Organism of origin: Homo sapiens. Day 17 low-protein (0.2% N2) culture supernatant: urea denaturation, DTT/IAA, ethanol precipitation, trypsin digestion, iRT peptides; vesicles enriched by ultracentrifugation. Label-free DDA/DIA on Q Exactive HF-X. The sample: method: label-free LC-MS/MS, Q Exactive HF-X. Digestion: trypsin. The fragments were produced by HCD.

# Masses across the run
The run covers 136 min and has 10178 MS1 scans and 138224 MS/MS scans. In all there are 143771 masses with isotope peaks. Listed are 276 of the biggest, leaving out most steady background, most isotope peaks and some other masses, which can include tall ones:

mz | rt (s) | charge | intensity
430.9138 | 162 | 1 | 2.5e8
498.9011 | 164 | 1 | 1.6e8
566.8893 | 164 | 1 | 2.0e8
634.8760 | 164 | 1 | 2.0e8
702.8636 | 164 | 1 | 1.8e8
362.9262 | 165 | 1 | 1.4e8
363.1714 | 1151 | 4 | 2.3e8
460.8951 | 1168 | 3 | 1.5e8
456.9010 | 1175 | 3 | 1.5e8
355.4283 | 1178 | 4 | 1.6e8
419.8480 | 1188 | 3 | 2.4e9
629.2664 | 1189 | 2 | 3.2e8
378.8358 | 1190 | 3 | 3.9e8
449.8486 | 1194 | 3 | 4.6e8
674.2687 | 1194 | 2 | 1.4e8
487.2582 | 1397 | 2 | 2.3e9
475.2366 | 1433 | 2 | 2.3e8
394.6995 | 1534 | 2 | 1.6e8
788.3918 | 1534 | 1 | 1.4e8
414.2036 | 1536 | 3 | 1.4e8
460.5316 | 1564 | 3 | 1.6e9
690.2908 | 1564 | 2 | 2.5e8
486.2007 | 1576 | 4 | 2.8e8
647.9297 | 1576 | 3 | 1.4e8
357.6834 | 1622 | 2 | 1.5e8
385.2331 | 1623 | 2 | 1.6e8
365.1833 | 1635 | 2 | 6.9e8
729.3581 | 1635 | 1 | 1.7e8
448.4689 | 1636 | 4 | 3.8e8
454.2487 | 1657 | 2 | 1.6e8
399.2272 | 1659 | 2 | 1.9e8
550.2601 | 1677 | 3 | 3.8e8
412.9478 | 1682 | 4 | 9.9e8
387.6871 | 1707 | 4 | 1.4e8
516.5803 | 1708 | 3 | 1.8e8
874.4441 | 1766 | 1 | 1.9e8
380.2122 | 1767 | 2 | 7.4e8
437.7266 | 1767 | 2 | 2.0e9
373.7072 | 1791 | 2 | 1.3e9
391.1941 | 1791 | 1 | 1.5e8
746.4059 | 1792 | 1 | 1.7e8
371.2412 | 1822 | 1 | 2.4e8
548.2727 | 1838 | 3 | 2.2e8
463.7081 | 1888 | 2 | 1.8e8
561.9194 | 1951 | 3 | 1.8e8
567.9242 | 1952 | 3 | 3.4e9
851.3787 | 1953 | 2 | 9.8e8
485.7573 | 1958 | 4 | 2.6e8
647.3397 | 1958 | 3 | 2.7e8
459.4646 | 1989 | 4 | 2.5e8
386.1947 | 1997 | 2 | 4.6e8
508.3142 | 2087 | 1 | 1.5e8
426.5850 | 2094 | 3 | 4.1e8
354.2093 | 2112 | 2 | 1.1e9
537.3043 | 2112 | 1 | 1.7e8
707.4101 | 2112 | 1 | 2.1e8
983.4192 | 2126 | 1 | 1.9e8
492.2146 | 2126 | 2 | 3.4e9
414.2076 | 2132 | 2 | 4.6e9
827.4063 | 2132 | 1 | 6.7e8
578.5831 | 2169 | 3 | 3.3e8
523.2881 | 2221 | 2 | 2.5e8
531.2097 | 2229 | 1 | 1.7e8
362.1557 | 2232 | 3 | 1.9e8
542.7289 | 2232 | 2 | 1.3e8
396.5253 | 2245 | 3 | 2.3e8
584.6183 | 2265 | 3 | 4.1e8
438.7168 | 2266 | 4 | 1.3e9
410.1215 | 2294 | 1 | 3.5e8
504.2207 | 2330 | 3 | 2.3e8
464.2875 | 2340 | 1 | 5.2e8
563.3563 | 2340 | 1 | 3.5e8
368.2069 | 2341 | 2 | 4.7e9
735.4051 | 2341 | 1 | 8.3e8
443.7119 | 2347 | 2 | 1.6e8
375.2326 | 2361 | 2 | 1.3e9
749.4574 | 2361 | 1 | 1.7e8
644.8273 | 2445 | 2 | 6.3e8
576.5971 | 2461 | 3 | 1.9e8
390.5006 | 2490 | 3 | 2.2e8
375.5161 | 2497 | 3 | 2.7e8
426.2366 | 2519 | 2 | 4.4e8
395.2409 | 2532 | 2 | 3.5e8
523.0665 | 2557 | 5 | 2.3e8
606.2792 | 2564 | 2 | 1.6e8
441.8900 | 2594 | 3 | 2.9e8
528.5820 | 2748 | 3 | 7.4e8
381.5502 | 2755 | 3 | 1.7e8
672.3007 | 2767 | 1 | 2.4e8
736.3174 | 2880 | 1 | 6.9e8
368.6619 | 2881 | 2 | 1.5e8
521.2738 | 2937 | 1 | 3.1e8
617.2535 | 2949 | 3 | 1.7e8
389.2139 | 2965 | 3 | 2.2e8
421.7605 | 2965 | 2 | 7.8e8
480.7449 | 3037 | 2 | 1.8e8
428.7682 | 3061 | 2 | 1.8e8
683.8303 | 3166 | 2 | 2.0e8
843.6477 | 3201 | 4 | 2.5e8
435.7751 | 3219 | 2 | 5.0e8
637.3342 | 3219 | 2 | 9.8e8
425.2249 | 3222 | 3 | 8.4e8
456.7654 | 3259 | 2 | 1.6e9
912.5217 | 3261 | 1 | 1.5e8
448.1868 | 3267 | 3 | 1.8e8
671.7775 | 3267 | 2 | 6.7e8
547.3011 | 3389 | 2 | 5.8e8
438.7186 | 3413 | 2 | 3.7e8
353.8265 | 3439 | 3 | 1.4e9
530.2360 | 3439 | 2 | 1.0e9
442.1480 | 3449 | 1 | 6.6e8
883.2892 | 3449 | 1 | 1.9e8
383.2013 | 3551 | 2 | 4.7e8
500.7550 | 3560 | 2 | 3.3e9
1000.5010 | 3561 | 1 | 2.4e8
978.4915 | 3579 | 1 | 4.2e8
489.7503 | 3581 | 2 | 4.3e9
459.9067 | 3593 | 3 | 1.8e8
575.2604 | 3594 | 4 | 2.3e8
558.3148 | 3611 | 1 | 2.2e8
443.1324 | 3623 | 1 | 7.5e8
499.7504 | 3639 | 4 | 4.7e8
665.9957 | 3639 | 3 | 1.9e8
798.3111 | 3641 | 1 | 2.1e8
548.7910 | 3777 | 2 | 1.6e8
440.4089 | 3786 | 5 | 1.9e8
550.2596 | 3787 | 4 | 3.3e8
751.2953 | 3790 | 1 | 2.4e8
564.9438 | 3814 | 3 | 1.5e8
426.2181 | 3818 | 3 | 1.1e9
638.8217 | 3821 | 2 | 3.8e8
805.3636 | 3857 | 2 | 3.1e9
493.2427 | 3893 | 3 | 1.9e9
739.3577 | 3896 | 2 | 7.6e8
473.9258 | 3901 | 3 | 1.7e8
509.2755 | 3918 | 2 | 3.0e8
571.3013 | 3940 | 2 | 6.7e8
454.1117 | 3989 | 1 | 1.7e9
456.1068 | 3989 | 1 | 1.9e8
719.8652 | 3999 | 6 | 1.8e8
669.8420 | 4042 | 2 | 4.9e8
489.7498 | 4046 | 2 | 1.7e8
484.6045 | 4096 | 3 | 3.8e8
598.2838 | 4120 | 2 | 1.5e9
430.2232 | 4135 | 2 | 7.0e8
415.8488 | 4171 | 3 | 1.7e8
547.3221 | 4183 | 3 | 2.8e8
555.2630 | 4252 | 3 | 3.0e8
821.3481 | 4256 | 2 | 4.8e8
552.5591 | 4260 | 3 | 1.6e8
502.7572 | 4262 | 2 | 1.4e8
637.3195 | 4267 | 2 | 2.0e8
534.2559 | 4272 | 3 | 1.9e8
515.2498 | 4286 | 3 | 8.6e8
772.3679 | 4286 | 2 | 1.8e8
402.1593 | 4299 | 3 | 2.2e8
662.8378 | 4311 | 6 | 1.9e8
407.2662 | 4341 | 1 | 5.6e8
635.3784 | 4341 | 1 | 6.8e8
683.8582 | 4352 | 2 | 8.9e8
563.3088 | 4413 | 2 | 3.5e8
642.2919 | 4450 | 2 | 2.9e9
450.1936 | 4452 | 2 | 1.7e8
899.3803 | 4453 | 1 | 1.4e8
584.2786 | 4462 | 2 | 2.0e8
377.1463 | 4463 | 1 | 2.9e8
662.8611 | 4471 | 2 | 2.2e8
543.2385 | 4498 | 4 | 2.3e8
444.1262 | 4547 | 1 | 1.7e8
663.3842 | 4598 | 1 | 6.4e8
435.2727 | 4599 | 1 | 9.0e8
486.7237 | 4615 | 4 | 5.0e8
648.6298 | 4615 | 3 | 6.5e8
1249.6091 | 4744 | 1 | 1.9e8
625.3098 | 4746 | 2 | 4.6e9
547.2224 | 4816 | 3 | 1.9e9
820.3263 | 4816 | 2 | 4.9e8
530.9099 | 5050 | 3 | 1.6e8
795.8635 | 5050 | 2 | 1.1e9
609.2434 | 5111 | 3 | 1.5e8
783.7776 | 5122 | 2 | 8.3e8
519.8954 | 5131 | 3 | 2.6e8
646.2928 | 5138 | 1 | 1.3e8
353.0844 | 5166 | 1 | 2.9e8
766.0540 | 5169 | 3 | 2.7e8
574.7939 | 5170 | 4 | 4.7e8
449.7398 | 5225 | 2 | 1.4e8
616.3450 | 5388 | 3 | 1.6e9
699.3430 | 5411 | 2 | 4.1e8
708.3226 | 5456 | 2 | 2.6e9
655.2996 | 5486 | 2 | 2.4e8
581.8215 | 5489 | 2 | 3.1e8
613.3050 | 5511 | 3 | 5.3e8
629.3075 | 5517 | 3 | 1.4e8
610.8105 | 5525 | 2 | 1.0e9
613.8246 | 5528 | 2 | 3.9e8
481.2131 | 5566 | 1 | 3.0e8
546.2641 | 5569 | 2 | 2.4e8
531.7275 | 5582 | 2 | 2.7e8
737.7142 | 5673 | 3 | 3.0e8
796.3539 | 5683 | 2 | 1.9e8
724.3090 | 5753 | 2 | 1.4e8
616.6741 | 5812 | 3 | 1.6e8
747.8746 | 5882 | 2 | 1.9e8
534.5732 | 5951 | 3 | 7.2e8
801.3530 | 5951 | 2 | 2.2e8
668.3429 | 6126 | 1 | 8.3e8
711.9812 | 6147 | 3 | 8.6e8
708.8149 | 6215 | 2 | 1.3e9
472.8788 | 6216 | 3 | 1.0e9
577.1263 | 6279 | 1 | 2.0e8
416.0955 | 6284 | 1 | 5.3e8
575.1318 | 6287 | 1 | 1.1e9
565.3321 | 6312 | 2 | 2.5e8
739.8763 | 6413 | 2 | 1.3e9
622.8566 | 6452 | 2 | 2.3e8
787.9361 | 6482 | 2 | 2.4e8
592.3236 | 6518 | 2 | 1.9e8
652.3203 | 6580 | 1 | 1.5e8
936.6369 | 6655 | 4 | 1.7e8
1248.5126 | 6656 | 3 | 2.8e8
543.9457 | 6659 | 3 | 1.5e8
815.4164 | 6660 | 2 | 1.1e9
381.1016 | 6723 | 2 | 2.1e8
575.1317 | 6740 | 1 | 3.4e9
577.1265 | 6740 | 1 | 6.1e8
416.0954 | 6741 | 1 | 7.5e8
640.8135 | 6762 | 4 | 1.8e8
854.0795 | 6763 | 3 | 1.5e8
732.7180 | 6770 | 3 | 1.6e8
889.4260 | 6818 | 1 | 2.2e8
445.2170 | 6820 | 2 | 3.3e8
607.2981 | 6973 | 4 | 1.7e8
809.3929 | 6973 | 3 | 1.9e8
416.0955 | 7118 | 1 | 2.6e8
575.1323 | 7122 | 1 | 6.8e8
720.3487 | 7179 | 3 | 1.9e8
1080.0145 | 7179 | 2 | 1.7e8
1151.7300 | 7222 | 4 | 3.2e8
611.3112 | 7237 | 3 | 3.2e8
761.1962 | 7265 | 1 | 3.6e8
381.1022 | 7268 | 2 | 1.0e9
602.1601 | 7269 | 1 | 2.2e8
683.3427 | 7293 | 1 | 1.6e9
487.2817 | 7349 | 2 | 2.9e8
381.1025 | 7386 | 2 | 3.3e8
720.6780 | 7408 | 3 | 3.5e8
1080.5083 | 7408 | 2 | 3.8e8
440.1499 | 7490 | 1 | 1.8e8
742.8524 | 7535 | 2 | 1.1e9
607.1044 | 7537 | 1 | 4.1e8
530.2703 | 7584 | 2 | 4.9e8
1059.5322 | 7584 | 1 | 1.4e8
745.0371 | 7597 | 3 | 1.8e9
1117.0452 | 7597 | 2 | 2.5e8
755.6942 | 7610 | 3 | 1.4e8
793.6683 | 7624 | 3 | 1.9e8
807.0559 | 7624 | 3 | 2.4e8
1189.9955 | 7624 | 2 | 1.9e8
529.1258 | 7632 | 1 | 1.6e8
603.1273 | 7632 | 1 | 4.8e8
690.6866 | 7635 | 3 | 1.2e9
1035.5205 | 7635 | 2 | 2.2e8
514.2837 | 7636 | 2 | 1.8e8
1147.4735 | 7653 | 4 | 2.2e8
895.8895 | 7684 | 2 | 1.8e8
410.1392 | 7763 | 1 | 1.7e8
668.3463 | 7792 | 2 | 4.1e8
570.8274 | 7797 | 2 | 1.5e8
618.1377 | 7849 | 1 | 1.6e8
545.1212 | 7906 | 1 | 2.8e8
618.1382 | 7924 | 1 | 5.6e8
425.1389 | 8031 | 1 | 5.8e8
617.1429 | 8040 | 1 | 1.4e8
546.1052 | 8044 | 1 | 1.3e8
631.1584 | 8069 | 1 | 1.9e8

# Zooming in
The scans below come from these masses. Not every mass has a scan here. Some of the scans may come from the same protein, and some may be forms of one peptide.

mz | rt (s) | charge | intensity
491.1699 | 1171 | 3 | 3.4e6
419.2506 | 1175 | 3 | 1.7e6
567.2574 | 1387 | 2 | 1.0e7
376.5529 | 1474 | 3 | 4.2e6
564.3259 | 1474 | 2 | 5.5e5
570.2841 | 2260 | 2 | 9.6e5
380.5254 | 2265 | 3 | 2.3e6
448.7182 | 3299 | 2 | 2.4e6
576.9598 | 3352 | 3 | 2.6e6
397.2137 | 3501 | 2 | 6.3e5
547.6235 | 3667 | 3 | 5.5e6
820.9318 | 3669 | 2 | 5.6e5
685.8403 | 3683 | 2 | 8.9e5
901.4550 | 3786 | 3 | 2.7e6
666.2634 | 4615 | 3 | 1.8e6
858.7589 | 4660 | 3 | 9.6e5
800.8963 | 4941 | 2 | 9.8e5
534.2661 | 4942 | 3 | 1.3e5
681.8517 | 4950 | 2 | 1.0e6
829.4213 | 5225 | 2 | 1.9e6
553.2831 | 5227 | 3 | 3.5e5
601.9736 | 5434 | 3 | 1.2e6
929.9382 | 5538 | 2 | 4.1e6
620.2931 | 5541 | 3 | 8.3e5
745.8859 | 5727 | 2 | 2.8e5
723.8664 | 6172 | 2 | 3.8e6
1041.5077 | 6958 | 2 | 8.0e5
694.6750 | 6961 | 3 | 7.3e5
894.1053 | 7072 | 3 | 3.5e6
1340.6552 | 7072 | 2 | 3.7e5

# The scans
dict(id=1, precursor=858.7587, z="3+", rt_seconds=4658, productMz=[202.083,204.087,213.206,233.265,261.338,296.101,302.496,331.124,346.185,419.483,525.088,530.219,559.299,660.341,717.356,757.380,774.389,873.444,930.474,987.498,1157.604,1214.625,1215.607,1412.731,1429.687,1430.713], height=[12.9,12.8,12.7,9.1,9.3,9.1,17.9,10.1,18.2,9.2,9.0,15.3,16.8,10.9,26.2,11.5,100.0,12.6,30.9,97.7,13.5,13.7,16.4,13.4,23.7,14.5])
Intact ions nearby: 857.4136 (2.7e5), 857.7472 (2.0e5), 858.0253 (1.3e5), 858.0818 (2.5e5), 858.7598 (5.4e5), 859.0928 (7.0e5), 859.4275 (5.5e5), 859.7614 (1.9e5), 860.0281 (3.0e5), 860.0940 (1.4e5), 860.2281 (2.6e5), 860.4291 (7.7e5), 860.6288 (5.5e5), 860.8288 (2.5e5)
Marked peaks:
y3 346.185
y6 559.299
y7 660.341
y8 717.356
y9 774.389
y10 873.444
y11 930.474
y12 987.498
y14 1157.604
y15 1214.625
y18 1429.687
b2 202.083
b3 331.124
b5 530.219
Match: SNEQATSLNTVGGTGGIGGVGGTGGVGNR, 99%

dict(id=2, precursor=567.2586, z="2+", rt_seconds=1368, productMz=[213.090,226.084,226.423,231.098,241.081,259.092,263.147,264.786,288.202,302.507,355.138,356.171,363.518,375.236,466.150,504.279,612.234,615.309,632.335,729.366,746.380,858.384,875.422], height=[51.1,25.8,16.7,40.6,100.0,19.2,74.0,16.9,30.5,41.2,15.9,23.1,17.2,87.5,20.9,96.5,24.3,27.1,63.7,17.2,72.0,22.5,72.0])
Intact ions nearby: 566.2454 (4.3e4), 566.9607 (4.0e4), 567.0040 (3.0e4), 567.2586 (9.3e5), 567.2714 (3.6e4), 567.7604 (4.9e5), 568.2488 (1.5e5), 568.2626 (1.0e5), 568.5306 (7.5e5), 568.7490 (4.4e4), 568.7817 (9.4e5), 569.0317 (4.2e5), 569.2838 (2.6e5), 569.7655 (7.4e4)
Marked peaks:
y2 288.202
y3 375.236
y4 504.279
y5 632.335
y6 746.380
y7 875.422
b2 259.092
y5-NH3 615.309
b2-H2O 241.081
a2 231.098
Match: EEENQESLR, 99%

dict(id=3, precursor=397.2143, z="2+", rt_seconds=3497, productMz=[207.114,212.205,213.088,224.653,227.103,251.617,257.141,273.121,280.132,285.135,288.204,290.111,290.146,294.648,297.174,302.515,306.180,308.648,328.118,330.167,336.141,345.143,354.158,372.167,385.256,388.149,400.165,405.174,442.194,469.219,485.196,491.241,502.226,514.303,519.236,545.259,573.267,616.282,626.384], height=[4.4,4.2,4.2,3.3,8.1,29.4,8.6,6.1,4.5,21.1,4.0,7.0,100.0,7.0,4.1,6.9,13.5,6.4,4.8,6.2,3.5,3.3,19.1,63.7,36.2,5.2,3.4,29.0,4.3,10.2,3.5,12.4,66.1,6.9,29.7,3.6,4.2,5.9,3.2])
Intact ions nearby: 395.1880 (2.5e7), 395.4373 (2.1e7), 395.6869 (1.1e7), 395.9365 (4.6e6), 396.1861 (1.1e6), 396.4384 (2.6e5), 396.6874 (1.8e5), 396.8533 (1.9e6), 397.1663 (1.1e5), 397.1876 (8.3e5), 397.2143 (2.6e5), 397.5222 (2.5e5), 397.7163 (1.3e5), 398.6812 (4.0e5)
Marked peaks:
y2 288.204
y3 385.256
y4 514.303
y5++ 306.180
b3 280.132
y5-H2O++ 297.174
Match: (-17.03)-QAPEPLR, 90%
Apparently also in the isolation window: SFHFPAPDDR, charge 3, m/z 396.85; its peaks: y2 290.146, b3 372.167, y3 405.174, y4 502.226, b4 519.236, y5 573.267

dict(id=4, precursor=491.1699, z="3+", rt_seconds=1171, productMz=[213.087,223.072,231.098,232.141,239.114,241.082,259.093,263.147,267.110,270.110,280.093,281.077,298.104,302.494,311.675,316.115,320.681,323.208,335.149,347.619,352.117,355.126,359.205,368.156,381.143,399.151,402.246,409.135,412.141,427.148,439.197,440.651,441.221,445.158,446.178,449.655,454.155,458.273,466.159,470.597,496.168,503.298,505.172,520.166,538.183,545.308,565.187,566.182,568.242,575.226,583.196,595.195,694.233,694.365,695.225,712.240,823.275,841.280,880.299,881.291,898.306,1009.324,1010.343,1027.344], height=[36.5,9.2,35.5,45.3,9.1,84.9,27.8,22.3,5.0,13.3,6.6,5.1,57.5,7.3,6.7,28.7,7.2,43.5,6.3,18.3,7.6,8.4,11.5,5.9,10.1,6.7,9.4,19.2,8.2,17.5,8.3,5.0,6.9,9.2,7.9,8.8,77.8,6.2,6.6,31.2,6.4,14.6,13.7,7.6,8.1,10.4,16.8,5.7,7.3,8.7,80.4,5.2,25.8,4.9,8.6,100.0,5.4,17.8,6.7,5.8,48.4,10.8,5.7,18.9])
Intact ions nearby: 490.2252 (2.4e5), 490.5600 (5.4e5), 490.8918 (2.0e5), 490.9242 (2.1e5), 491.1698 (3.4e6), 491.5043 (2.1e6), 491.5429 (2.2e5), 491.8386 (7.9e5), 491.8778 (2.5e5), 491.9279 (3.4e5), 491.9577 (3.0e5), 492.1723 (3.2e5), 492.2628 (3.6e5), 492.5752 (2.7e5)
Marked peaks:
y2 232.141
y3 454.155
y4 583.196
y5 712.240
y6 841.280
y7 898.306
y7++ 449.655
y8 1027.344
b2 259.093
b3 316.115
b4 445.158
y4-H2O 565.187
y5-H2O 694.233
y5-H2O++ 347.619
y6-H2O 823.275
y6-H2O++ 412.141
y7-H2O 880.299
y7-H2O++ 440.651
y8-H2O++ 505.172
b2-H2O 241.082
b3-H2O 298.104
b4-H2O 427.148
a2 231.098
Match: EEGEEGEEEC(+119.00)GR, 90%

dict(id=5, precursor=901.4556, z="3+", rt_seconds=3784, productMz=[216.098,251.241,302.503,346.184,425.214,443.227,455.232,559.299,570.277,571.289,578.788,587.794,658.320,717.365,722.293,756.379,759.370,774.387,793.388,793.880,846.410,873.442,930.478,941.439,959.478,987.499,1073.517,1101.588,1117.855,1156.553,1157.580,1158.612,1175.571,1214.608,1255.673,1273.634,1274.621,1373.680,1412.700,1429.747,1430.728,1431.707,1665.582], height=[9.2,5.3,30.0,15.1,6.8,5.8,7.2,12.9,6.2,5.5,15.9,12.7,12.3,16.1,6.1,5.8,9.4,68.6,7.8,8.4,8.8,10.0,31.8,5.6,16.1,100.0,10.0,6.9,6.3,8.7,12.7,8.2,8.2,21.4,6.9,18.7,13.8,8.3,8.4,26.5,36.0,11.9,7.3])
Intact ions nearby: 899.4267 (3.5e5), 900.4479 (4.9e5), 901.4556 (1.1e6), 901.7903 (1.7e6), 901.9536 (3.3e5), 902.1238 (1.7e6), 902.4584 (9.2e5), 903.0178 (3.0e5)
Against scan 1, the neutral mass is about 128.09 Da heavier. The peaks in common include scan 1's y6, y8, y9, y10, y11, y12, y14 and y15. Shifted by that mass: that scan's b5 to 658.320 (b6 here).
Marked peaks:
y3 346.184
y6 559.299
y8 717.365
y9 774.387
y10 873.442
y11 930.478
y12 987.499
y14 1157.580
y15 1214.608
b6 658.320
b7 759.370
b8 846.410
b9 959.478
b10 1073.517
b11++ 587.794
b12 1273.634
y9-H2O 756.379
y18-NH3 1412.700
b11-H2O 1156.553
b11-H2O++ 578.788
b17-NH3++ 793.388
NT internal 216.098
Match: KSNEQATSLNTVGGTGGIGGVGGTGGVGNR, 99%

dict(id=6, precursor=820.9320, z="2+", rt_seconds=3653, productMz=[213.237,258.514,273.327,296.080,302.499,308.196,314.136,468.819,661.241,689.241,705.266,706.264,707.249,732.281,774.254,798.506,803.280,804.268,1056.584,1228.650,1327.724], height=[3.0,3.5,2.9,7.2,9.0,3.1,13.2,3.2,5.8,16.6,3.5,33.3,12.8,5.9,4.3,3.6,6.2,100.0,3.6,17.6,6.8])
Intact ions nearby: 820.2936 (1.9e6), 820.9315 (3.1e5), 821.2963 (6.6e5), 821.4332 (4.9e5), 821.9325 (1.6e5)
Marked peaks:
y7 798.506
y9 1056.584
y11 1228.650
y12 1327.724
b3 314.136
Match: SPEVGDEEALRPLTK, 90%

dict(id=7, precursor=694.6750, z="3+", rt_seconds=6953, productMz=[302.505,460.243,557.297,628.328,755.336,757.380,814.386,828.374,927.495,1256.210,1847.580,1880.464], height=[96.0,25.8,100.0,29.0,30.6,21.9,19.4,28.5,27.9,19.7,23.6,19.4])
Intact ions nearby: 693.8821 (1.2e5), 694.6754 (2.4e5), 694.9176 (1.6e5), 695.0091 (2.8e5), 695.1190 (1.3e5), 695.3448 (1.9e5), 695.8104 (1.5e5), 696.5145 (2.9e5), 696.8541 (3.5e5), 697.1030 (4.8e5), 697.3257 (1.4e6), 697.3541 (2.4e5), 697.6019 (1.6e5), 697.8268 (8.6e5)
Marked peaks:
y4 460.243
y5 557.297
y6 628.328
y7 757.380
y9 927.495
b7 755.336
Match: EGWDPAVLASEGLEAPPSEK, 90%

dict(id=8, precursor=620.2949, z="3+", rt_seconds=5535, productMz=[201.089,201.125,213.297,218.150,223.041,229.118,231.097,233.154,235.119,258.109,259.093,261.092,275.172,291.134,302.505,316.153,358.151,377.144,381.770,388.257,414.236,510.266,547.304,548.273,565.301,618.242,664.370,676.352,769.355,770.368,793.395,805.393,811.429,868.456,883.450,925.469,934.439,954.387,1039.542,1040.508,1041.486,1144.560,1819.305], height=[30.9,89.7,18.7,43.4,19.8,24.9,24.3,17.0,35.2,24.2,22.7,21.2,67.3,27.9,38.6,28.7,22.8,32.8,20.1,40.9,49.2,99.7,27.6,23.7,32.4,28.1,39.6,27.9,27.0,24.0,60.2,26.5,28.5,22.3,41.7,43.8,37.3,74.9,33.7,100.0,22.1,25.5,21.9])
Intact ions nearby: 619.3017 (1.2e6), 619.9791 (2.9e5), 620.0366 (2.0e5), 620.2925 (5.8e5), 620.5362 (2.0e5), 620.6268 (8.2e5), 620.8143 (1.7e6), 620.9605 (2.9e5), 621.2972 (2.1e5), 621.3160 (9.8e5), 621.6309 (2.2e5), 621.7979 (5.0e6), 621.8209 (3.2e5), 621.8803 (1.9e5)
Marked peaks:
y2 218.150
y5 547.304
y6 676.352
y7 805.393
y8 934.439
y10 1144.560
b2 259.093
b5 618.242
y2-NH3 201.125
a2 231.097
Match: EEVMEPPLEEESLEAK, 99%

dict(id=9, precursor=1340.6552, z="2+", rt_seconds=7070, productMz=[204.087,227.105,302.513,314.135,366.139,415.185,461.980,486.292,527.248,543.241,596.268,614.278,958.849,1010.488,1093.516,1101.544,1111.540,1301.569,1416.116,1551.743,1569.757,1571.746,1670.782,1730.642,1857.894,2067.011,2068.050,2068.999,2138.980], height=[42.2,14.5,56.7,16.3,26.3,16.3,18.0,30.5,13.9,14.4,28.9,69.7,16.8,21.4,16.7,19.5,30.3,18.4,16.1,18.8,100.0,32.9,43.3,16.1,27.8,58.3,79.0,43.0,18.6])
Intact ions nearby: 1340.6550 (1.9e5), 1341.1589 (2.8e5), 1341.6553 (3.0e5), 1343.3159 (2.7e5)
Marked peaks:
y4 486.292
y10 1101.544
y14 1569.757
y15 1670.782
y18 2067.011
b3 314.135
b4 415.185
b5 543.241
b6 614.278
b9 1010.488
b10 1111.540
y14-H2O 1551.743
b6-H2O 596.268
b10-H2O 1093.516
PE internal 227.105
PETQA internal 527.248
Match: SPETQAPLWTPEEINQGAMNPLEK, 90%

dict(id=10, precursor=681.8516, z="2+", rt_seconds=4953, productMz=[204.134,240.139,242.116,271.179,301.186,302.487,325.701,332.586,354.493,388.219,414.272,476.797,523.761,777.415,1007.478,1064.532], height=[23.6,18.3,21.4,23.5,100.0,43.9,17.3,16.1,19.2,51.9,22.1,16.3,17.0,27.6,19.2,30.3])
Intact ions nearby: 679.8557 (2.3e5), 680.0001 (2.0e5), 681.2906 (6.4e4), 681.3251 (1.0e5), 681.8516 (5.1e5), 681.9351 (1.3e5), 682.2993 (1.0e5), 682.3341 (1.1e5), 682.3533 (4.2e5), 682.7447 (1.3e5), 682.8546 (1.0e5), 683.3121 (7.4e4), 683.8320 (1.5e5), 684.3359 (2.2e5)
Marked peaks:
y2 204.134
y3 301.186
y4 414.272
y7 777.415
y10 1064.532
y10-H2O++ 523.761
Match: AGGLGTEFSELPGK, 90%

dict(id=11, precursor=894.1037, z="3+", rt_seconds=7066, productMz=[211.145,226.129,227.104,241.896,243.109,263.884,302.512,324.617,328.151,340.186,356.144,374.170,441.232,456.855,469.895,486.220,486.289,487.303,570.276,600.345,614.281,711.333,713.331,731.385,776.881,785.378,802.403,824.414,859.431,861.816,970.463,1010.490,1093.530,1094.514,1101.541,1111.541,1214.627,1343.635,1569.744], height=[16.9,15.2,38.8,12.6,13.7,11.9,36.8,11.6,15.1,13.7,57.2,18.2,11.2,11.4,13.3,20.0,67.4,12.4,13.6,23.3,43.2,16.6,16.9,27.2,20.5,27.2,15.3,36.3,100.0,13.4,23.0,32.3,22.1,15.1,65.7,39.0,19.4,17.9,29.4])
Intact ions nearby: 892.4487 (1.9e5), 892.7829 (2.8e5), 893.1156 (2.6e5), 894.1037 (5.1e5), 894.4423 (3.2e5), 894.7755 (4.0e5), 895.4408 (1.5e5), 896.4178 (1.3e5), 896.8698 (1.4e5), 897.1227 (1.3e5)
Same neutral mass as scan 9, at another charge and at about the same time. The peaks in common include that scan's b6, b9, b10, y4, y10 and y14.
Marked peaks:
y4 486.289
y5 600.345
y6 731.385
y7 802.403
y8 859.431
y10 1101.541
y11 1214.627
y14 1569.744
y14++ 785.378
b6 614.281
b7 711.333
b8 824.414
b9 1010.490
b10 1111.541
y9-NH3 970.463
y14-NH3++ 776.881
b10-H2O 1093.530
b10-NH3 1094.514
PL internal 211.145
PE internal 227.104
NQ internal 243.109
PET internal 328.151
PLE internal 340.186
PEE internal 356.144
EEIN internal 486.220
Match: SPETQAPLWTPEEINQGAMNPLEK, 98%

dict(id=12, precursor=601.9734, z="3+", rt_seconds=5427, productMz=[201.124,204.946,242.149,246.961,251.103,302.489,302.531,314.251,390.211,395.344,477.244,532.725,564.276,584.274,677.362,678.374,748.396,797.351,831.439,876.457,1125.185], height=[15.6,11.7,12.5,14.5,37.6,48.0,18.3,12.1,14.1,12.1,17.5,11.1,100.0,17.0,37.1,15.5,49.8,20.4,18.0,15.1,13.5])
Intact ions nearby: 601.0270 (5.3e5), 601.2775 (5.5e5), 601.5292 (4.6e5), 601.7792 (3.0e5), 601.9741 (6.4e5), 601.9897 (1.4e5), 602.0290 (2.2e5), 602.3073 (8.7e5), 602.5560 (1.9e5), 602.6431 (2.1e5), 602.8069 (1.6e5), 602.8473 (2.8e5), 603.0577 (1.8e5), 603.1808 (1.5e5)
Marked peaks:
y3 390.211
y4 477.244
y5 564.276
y6 677.362
y7 748.396
y8 876.457
SL internal 201.124
LQ internal 242.149
Match: WGPGSSVGSLQALSSSQR, 90%

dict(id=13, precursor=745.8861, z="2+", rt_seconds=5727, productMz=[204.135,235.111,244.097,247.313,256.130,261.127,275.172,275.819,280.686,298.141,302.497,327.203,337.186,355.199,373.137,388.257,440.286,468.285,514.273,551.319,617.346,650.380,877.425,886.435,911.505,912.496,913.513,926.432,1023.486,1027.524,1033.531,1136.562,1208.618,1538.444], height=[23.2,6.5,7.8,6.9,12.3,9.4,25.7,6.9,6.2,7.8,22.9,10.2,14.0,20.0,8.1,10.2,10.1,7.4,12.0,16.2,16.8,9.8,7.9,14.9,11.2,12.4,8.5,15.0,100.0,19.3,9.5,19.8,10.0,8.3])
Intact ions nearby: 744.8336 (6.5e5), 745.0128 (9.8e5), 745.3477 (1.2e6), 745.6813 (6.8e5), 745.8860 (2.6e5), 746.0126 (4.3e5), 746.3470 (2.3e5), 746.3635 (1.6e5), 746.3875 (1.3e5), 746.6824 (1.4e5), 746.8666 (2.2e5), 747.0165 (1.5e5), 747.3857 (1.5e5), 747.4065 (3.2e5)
Marked peaks:
y5 514.273
y9 926.432
y10 1023.486
y11 1136.562
b3 256.130
b4 355.199
b5 468.285
b4-H2O 337.186
a4 327.203
a5 440.286
Match: PASVLPGPEEPGGQR, 90%

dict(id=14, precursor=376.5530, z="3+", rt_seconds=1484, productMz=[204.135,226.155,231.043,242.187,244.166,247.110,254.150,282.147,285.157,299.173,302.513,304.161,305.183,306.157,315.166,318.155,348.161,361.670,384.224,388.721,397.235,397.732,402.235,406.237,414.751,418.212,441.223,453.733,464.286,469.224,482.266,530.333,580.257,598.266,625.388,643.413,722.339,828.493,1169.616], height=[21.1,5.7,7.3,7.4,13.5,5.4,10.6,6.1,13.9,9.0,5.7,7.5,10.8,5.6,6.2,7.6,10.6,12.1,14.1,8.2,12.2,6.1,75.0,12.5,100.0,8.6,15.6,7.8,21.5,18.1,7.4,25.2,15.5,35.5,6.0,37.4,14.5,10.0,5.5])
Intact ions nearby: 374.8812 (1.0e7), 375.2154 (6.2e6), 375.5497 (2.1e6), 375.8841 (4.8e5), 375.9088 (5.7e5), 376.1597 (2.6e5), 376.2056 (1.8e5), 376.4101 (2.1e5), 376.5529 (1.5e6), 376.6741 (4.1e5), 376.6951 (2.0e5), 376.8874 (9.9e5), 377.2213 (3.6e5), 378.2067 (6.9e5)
Marked peaks:
y2 204.135
y3 305.183
y4 402.235
y5 530.333
y6 643.413
y8 828.493
y8++ 414.751
y9++ 464.286
y4-H2O 384.224
y8-NH3++ 406.237
b3-H2O 282.147
b10-H2O++ 482.266
KP internal 226.155
LK internal 242.187
VGQ internal 285.157
GQL internal 299.173
Match: EAVGQLKPTGK, 99%

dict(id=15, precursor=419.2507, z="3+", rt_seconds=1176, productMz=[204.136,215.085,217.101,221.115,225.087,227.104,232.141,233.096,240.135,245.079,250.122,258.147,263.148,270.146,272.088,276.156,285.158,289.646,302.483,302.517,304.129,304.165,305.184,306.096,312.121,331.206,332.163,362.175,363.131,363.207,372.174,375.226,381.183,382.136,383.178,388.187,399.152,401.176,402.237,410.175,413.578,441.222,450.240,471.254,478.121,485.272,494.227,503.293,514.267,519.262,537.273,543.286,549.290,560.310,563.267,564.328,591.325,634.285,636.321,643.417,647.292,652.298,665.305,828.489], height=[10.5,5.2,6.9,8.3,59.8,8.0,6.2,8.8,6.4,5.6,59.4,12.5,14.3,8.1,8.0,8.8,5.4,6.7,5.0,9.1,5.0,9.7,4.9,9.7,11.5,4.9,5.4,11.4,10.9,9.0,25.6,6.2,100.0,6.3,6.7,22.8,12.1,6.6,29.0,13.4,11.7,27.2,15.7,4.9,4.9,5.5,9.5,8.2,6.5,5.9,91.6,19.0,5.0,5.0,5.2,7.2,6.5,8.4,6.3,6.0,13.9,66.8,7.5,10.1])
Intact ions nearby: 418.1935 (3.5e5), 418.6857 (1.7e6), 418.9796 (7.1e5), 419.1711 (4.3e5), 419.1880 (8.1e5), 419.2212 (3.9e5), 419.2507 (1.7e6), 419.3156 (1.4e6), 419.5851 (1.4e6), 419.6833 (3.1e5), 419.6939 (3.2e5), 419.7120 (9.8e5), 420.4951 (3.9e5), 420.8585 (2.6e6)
Relative to scan 14, the neutral mass is about 128.09 Da heavier. The peaks in common include scan 14's y2, y3, y4 and y6.
Marked peaks:
y2 204.136
y3 305.184
y4 402.237
y6 643.417
y11++ 564.328
b2 258.147
b5 485.272
b2-H2O 240.135
precursor-NH3+++ 413.578
Match: KEAVGQLKPTGK, 85%; else something unlisted, 15%

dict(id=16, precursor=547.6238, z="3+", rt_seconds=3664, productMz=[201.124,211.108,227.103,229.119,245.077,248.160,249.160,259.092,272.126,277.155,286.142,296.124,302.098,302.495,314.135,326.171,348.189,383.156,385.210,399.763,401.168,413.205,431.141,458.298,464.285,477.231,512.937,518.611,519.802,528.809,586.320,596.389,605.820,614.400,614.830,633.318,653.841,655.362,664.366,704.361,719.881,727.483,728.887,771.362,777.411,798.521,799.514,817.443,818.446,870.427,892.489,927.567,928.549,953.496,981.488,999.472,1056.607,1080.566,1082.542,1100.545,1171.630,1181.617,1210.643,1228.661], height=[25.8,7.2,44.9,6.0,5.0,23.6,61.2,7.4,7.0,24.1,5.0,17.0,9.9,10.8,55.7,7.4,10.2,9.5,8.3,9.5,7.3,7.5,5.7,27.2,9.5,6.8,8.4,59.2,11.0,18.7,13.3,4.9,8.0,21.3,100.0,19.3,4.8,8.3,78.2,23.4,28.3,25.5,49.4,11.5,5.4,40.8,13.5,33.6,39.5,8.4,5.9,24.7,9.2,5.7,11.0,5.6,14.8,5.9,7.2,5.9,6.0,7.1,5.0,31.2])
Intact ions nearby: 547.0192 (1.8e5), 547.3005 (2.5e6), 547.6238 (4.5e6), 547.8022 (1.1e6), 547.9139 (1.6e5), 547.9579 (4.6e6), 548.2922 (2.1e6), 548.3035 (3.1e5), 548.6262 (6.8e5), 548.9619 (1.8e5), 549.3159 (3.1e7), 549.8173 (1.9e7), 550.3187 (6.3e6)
Same neutral mass as scan 6, in a different charge state and at about the same time. Shared peaks include scan 6's b3, y7, y9 and y11.
Marked peaks:
y2 248.160
y4 458.298
y5 614.400
y6 727.483
y7 798.521
y7++ 399.763
y8 927.567
y8++ 464.285
y9 1056.607
y9++ 528.809
y10 1171.630
y10++ 586.320
y11 1228.661
y11++ 614.830
y12++ 664.366
y13++ 728.887
y14++ 777.411
y14+++ 518.611
b3 314.135
b4 413.205
y5-H2O 596.389
y9-H2O++ 519.802
y11-H2O 1210.643
y11-H2O++ 605.820
y12-H2O++ 655.362
y13-H2O++ 719.881
b3-H2O 296.124
a3 286.142
a4 385.210
EV-CO internal 201.124
EV-H2O internal 211.108
PE internal 227.103
EV internal 229.119
DE internal 245.077
EE internal 259.092
VGD internal 272.126
GDE internal 302.098
PEV internal 326.171
EVGD internal 401.168
GDEE internal 431.141
Match: SPEVGDEEALRPLTK, 99%

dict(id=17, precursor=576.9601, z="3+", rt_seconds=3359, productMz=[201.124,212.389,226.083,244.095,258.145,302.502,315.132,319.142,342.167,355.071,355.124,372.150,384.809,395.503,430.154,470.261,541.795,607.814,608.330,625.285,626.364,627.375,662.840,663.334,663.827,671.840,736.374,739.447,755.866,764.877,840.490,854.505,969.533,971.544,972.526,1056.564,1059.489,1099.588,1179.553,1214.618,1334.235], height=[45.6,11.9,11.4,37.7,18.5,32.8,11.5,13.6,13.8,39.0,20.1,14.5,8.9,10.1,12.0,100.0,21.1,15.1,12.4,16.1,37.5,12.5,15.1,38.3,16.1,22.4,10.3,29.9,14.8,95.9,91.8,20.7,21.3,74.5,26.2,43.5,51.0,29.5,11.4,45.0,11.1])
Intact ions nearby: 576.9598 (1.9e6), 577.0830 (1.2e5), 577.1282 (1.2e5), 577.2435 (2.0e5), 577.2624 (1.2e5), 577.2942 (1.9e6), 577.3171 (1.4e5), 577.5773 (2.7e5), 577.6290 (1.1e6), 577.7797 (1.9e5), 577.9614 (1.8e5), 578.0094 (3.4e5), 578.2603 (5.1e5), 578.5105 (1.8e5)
Marked peaks:
y4 470.261
y5 626.364
y6 739.447
y7 840.490
y8 971.544
y9 1099.588
y10 1214.618
y10++ 607.814
y11++ 671.840
y12++ 736.374
y13++ 764.877
b2 201.124
b3 258.145
y9-NH3++ 541.795
y11-H2O++ 662.840
y11-NH3++ 663.334
y13-H2O++ 755.866
QD internal 244.095
GEQ internal 315.132
QDQ internal 372.150
Match: SLGEQDQMTLRPPEK, 99%

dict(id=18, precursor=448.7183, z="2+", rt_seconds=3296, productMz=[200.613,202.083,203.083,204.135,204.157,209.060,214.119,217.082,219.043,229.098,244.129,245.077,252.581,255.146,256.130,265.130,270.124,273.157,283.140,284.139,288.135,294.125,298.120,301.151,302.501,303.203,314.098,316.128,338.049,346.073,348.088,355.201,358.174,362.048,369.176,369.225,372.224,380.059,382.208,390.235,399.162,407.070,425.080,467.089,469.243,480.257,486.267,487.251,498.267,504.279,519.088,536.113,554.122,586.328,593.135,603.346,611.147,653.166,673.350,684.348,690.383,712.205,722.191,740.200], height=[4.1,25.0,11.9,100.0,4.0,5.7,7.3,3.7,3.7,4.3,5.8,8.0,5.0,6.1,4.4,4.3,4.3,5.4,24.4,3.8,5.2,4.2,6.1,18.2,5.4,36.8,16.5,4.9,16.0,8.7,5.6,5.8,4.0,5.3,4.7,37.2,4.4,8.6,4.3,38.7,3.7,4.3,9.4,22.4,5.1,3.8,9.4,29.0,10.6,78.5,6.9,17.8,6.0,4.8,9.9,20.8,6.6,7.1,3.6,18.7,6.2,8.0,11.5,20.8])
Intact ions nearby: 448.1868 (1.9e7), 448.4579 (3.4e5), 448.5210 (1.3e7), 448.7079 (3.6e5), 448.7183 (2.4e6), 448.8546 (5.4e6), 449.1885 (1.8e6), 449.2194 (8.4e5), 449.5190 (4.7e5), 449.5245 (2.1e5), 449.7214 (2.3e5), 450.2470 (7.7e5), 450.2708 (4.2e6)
Marked peaks:
y3 369.225
y4 498.267
y5 684.348
b3 399.162
y2-NH3 255.146
y4-H2O 480.257
Match: DPWEPPR, 90%

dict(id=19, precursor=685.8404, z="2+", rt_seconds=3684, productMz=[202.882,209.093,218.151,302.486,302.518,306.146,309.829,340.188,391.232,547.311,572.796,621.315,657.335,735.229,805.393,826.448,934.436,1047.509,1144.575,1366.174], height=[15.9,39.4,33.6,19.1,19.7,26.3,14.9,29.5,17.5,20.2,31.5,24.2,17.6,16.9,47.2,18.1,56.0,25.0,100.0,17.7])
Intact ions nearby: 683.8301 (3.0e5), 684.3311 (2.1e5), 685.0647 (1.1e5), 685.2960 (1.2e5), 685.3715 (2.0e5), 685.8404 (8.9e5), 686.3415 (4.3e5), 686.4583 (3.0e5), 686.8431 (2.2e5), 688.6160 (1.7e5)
Against scan 8, the neutral mass is about 488.20 Da lighter. Shared peaks include that scan's y2, y5, y7, y8 and y10.
Marked peaks:
y2 218.151
y5 547.311
y7 805.393
y8 934.436
y9 1047.509
y10 1144.575
y10++ 572.796
y11++ 621.315
b2-H2O 209.093
b3-H2O 306.146
PLE internal 340.188
Match: EPPLEEESLEAK, 99%

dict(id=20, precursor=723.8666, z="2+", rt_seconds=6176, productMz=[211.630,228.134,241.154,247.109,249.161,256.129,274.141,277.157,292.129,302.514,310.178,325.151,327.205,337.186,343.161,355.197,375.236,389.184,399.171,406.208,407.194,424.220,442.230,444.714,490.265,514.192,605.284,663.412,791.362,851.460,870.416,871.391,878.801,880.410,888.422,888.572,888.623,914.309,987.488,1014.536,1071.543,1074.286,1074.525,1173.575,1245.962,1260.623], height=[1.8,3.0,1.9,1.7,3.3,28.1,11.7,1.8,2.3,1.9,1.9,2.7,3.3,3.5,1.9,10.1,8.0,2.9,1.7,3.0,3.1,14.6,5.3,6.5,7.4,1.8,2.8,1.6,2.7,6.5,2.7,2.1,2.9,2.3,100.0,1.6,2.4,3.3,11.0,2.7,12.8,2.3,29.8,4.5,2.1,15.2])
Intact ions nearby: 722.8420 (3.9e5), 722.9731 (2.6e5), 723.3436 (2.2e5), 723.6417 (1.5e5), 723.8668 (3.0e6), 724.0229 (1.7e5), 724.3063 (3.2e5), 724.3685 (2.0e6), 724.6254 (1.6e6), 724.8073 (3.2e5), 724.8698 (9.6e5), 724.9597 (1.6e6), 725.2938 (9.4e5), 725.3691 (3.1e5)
Marked peaks:
y3 375.236
y4 490.265
y5 605.284
y6 791.362
y7 888.422
y7++ 444.714
y8 987.488
y9 1074.525
y10 1173.575
y11 1260.623
b3 274.141
y7-H2O 870.416
y7-NH3 871.391
b3-H2O 256.129
b4-H2O 355.197
b5-H2O 442.230
PWDD internal 514.192
Match: SVSVSVPWDDSLR, 99%

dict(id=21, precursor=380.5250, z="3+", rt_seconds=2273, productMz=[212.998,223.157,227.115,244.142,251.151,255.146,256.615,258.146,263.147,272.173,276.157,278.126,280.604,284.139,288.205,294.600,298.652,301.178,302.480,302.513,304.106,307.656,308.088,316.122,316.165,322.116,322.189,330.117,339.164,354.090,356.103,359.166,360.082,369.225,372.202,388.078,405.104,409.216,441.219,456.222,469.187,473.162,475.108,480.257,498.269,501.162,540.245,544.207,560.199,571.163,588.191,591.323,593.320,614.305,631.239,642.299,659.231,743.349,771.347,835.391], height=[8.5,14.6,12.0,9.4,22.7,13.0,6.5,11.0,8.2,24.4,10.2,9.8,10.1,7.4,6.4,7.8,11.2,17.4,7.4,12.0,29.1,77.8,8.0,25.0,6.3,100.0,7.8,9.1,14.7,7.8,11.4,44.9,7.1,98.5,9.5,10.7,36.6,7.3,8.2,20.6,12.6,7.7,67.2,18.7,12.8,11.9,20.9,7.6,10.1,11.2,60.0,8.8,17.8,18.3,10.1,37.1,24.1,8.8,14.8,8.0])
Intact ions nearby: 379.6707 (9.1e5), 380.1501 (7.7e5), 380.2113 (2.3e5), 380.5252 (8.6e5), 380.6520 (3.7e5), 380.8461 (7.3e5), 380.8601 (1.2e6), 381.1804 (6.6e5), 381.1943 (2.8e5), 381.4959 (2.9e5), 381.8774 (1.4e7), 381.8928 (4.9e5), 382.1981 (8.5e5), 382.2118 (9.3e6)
Compared with scan 18, this peptide measures about 243.13 Da heavier. The peaks in common include that scan's y3 and y4. Shifted by that mass: that scan's b3 to 642.299 (b5 here).
Marked peaks:
y2 272.173
y3 369.225
y4 498.269
b2 244.142
b3 359.166
b4 456.222
b5 642.299
b6 771.347
y2-NH3 255.146
y4-H2O 480.257
b2-NH3 227.115
a5 614.305
a6 743.349
Match: SRDPWEPPR, 99%

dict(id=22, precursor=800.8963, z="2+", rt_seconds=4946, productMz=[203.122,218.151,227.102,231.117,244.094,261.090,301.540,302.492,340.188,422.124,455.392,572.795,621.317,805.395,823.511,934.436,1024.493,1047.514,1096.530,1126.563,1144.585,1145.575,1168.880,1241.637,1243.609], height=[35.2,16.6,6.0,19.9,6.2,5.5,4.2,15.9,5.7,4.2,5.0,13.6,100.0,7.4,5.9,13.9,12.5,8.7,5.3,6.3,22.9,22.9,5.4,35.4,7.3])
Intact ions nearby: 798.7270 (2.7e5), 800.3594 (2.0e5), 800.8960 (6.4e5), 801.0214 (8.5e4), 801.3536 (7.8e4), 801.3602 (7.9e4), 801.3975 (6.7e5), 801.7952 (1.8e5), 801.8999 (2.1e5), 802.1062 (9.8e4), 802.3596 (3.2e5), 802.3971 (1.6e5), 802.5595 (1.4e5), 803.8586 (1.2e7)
Compared with scan 19, the neutral mass is about 230.11 Da heavier. The peaks in common include scan 19's y2, y7, y8, y9, y10, y10++ and y11++.
Marked peaks:
y2 218.151
y7 805.395
y8 934.436
y9 1047.514
y10 1144.585
y10++ 572.795
y11 1241.637
y11++ 621.317
b2 231.117
y10-H2O 1126.563
a2 203.122
EP internal 227.102
ME internal 261.090
PLE internal 340.188
Match: VMEPPLEEESLEAK, 99%

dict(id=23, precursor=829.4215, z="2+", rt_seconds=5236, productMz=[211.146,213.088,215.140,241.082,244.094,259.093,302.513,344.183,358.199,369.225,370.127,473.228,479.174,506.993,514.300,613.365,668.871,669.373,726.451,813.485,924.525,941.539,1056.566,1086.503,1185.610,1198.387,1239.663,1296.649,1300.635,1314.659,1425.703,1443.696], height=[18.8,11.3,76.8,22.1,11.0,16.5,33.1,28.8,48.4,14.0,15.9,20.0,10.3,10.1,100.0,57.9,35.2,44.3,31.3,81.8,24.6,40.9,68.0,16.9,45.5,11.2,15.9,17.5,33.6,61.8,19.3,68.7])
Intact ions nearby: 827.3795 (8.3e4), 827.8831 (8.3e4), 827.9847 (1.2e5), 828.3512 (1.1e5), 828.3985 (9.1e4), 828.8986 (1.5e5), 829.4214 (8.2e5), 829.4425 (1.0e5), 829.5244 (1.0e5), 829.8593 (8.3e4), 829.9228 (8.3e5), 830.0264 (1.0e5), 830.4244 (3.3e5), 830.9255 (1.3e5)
Marked peaks:
y3 358.199
y4 514.300
y5 613.365
y6 726.451
y7 813.485
y8 941.539
y9 1056.566
y10 1185.610
y11 1314.659
y12 1443.696
b2 215.140
b3 344.183
b4 473.228
b11 1300.635
y8-NH3 924.525
y11-H2O 1296.649
y12-H2O 1425.703
PL internal 211.146
EE-H2O internal 241.082
DQ internal 244.094
EE internal 259.093
Match: TLEEEDQSIVRPLE, 99%

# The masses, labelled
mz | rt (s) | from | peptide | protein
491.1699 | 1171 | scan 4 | EEGEEGEEEC(+119.00)GR | NES
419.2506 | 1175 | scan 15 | KEAVGQLKPTGK | NES
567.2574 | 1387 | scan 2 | EEENQESLR | NES
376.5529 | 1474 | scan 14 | EAVGQLKPTGK | NES
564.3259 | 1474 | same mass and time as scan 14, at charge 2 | EAVGQLKPTGK | NES
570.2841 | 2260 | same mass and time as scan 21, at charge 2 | SRDPWEPPR | NES
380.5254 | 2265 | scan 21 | SRDPWEPPR | NES
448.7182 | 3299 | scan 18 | DPWEPPR | NES
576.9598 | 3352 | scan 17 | SLGEQDQMTLRPPEK | NES
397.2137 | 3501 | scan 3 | (-17.03)-QAPEPLR | NES
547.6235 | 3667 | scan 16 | SPEVGDEEALRPLTK | NES
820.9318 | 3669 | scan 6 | SPEVGDEEALRPLTK | NES
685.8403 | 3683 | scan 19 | EPPLEEESLEAK | NES
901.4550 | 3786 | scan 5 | KSNEQATSLNTVGGTGGIGGVGGTGGVGNR | MMRN1
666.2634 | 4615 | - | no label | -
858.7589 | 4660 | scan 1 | SNEQATSLNTVGGTGGIGGVGGTGGVGNR | MMRN1
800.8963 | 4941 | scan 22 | VMEPPLEEESLEAK | NES
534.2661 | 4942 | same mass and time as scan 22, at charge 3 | VMEPPLEEESLEAK | NES
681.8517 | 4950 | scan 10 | AGGLGTEFSELPGK | NES
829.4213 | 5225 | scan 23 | TLEEEDQSIVRPLE | NES
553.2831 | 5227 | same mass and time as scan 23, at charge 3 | TLEEEDQSIVRPLE | NES
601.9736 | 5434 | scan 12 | WGPGSSVGSLQALSSSQR | NES
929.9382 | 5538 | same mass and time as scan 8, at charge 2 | EEVMEPPLEEESLEAK | NES
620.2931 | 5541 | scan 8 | EEVMEPPLEEESLEAK | NES
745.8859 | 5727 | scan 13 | PASVLPGPEEPGGQR | NES
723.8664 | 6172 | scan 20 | SVSVSVPWDDSLR | NES
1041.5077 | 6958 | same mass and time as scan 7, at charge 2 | EGWDPAVLASEGLEAPPSEK | NES
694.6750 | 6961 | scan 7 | EGWDPAVLASEGLEAPPSEK | NES
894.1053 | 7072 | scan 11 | SPETQAPLWTPEEINQGAMNPLEK | NES
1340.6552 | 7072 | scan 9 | SPETQAPLWTPEEINQGAMNPLEK | NES

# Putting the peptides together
- Scans 1 and 5: 2 peptides of Multimerin-1 (MMRN1, Q13201). These scans cover residues 148-177 of its 1228 residues.
- Scans 2, 3, 4, 6, 7, 8, 9, 10, 11, 12, 13, 14, 15, 16, 17, 18, 19, 20, 21, 22 and 23: 19 peptides of Nestin (NES, P48681). These scans cover residues 423-429, 437-451, 608-619, 680-694, 724-737, 768-782, 842-865, 885-893, 1117-1132, 1147-1169, 1330-1361, 1437-1454 and 1462-1474 of its 1621 residues.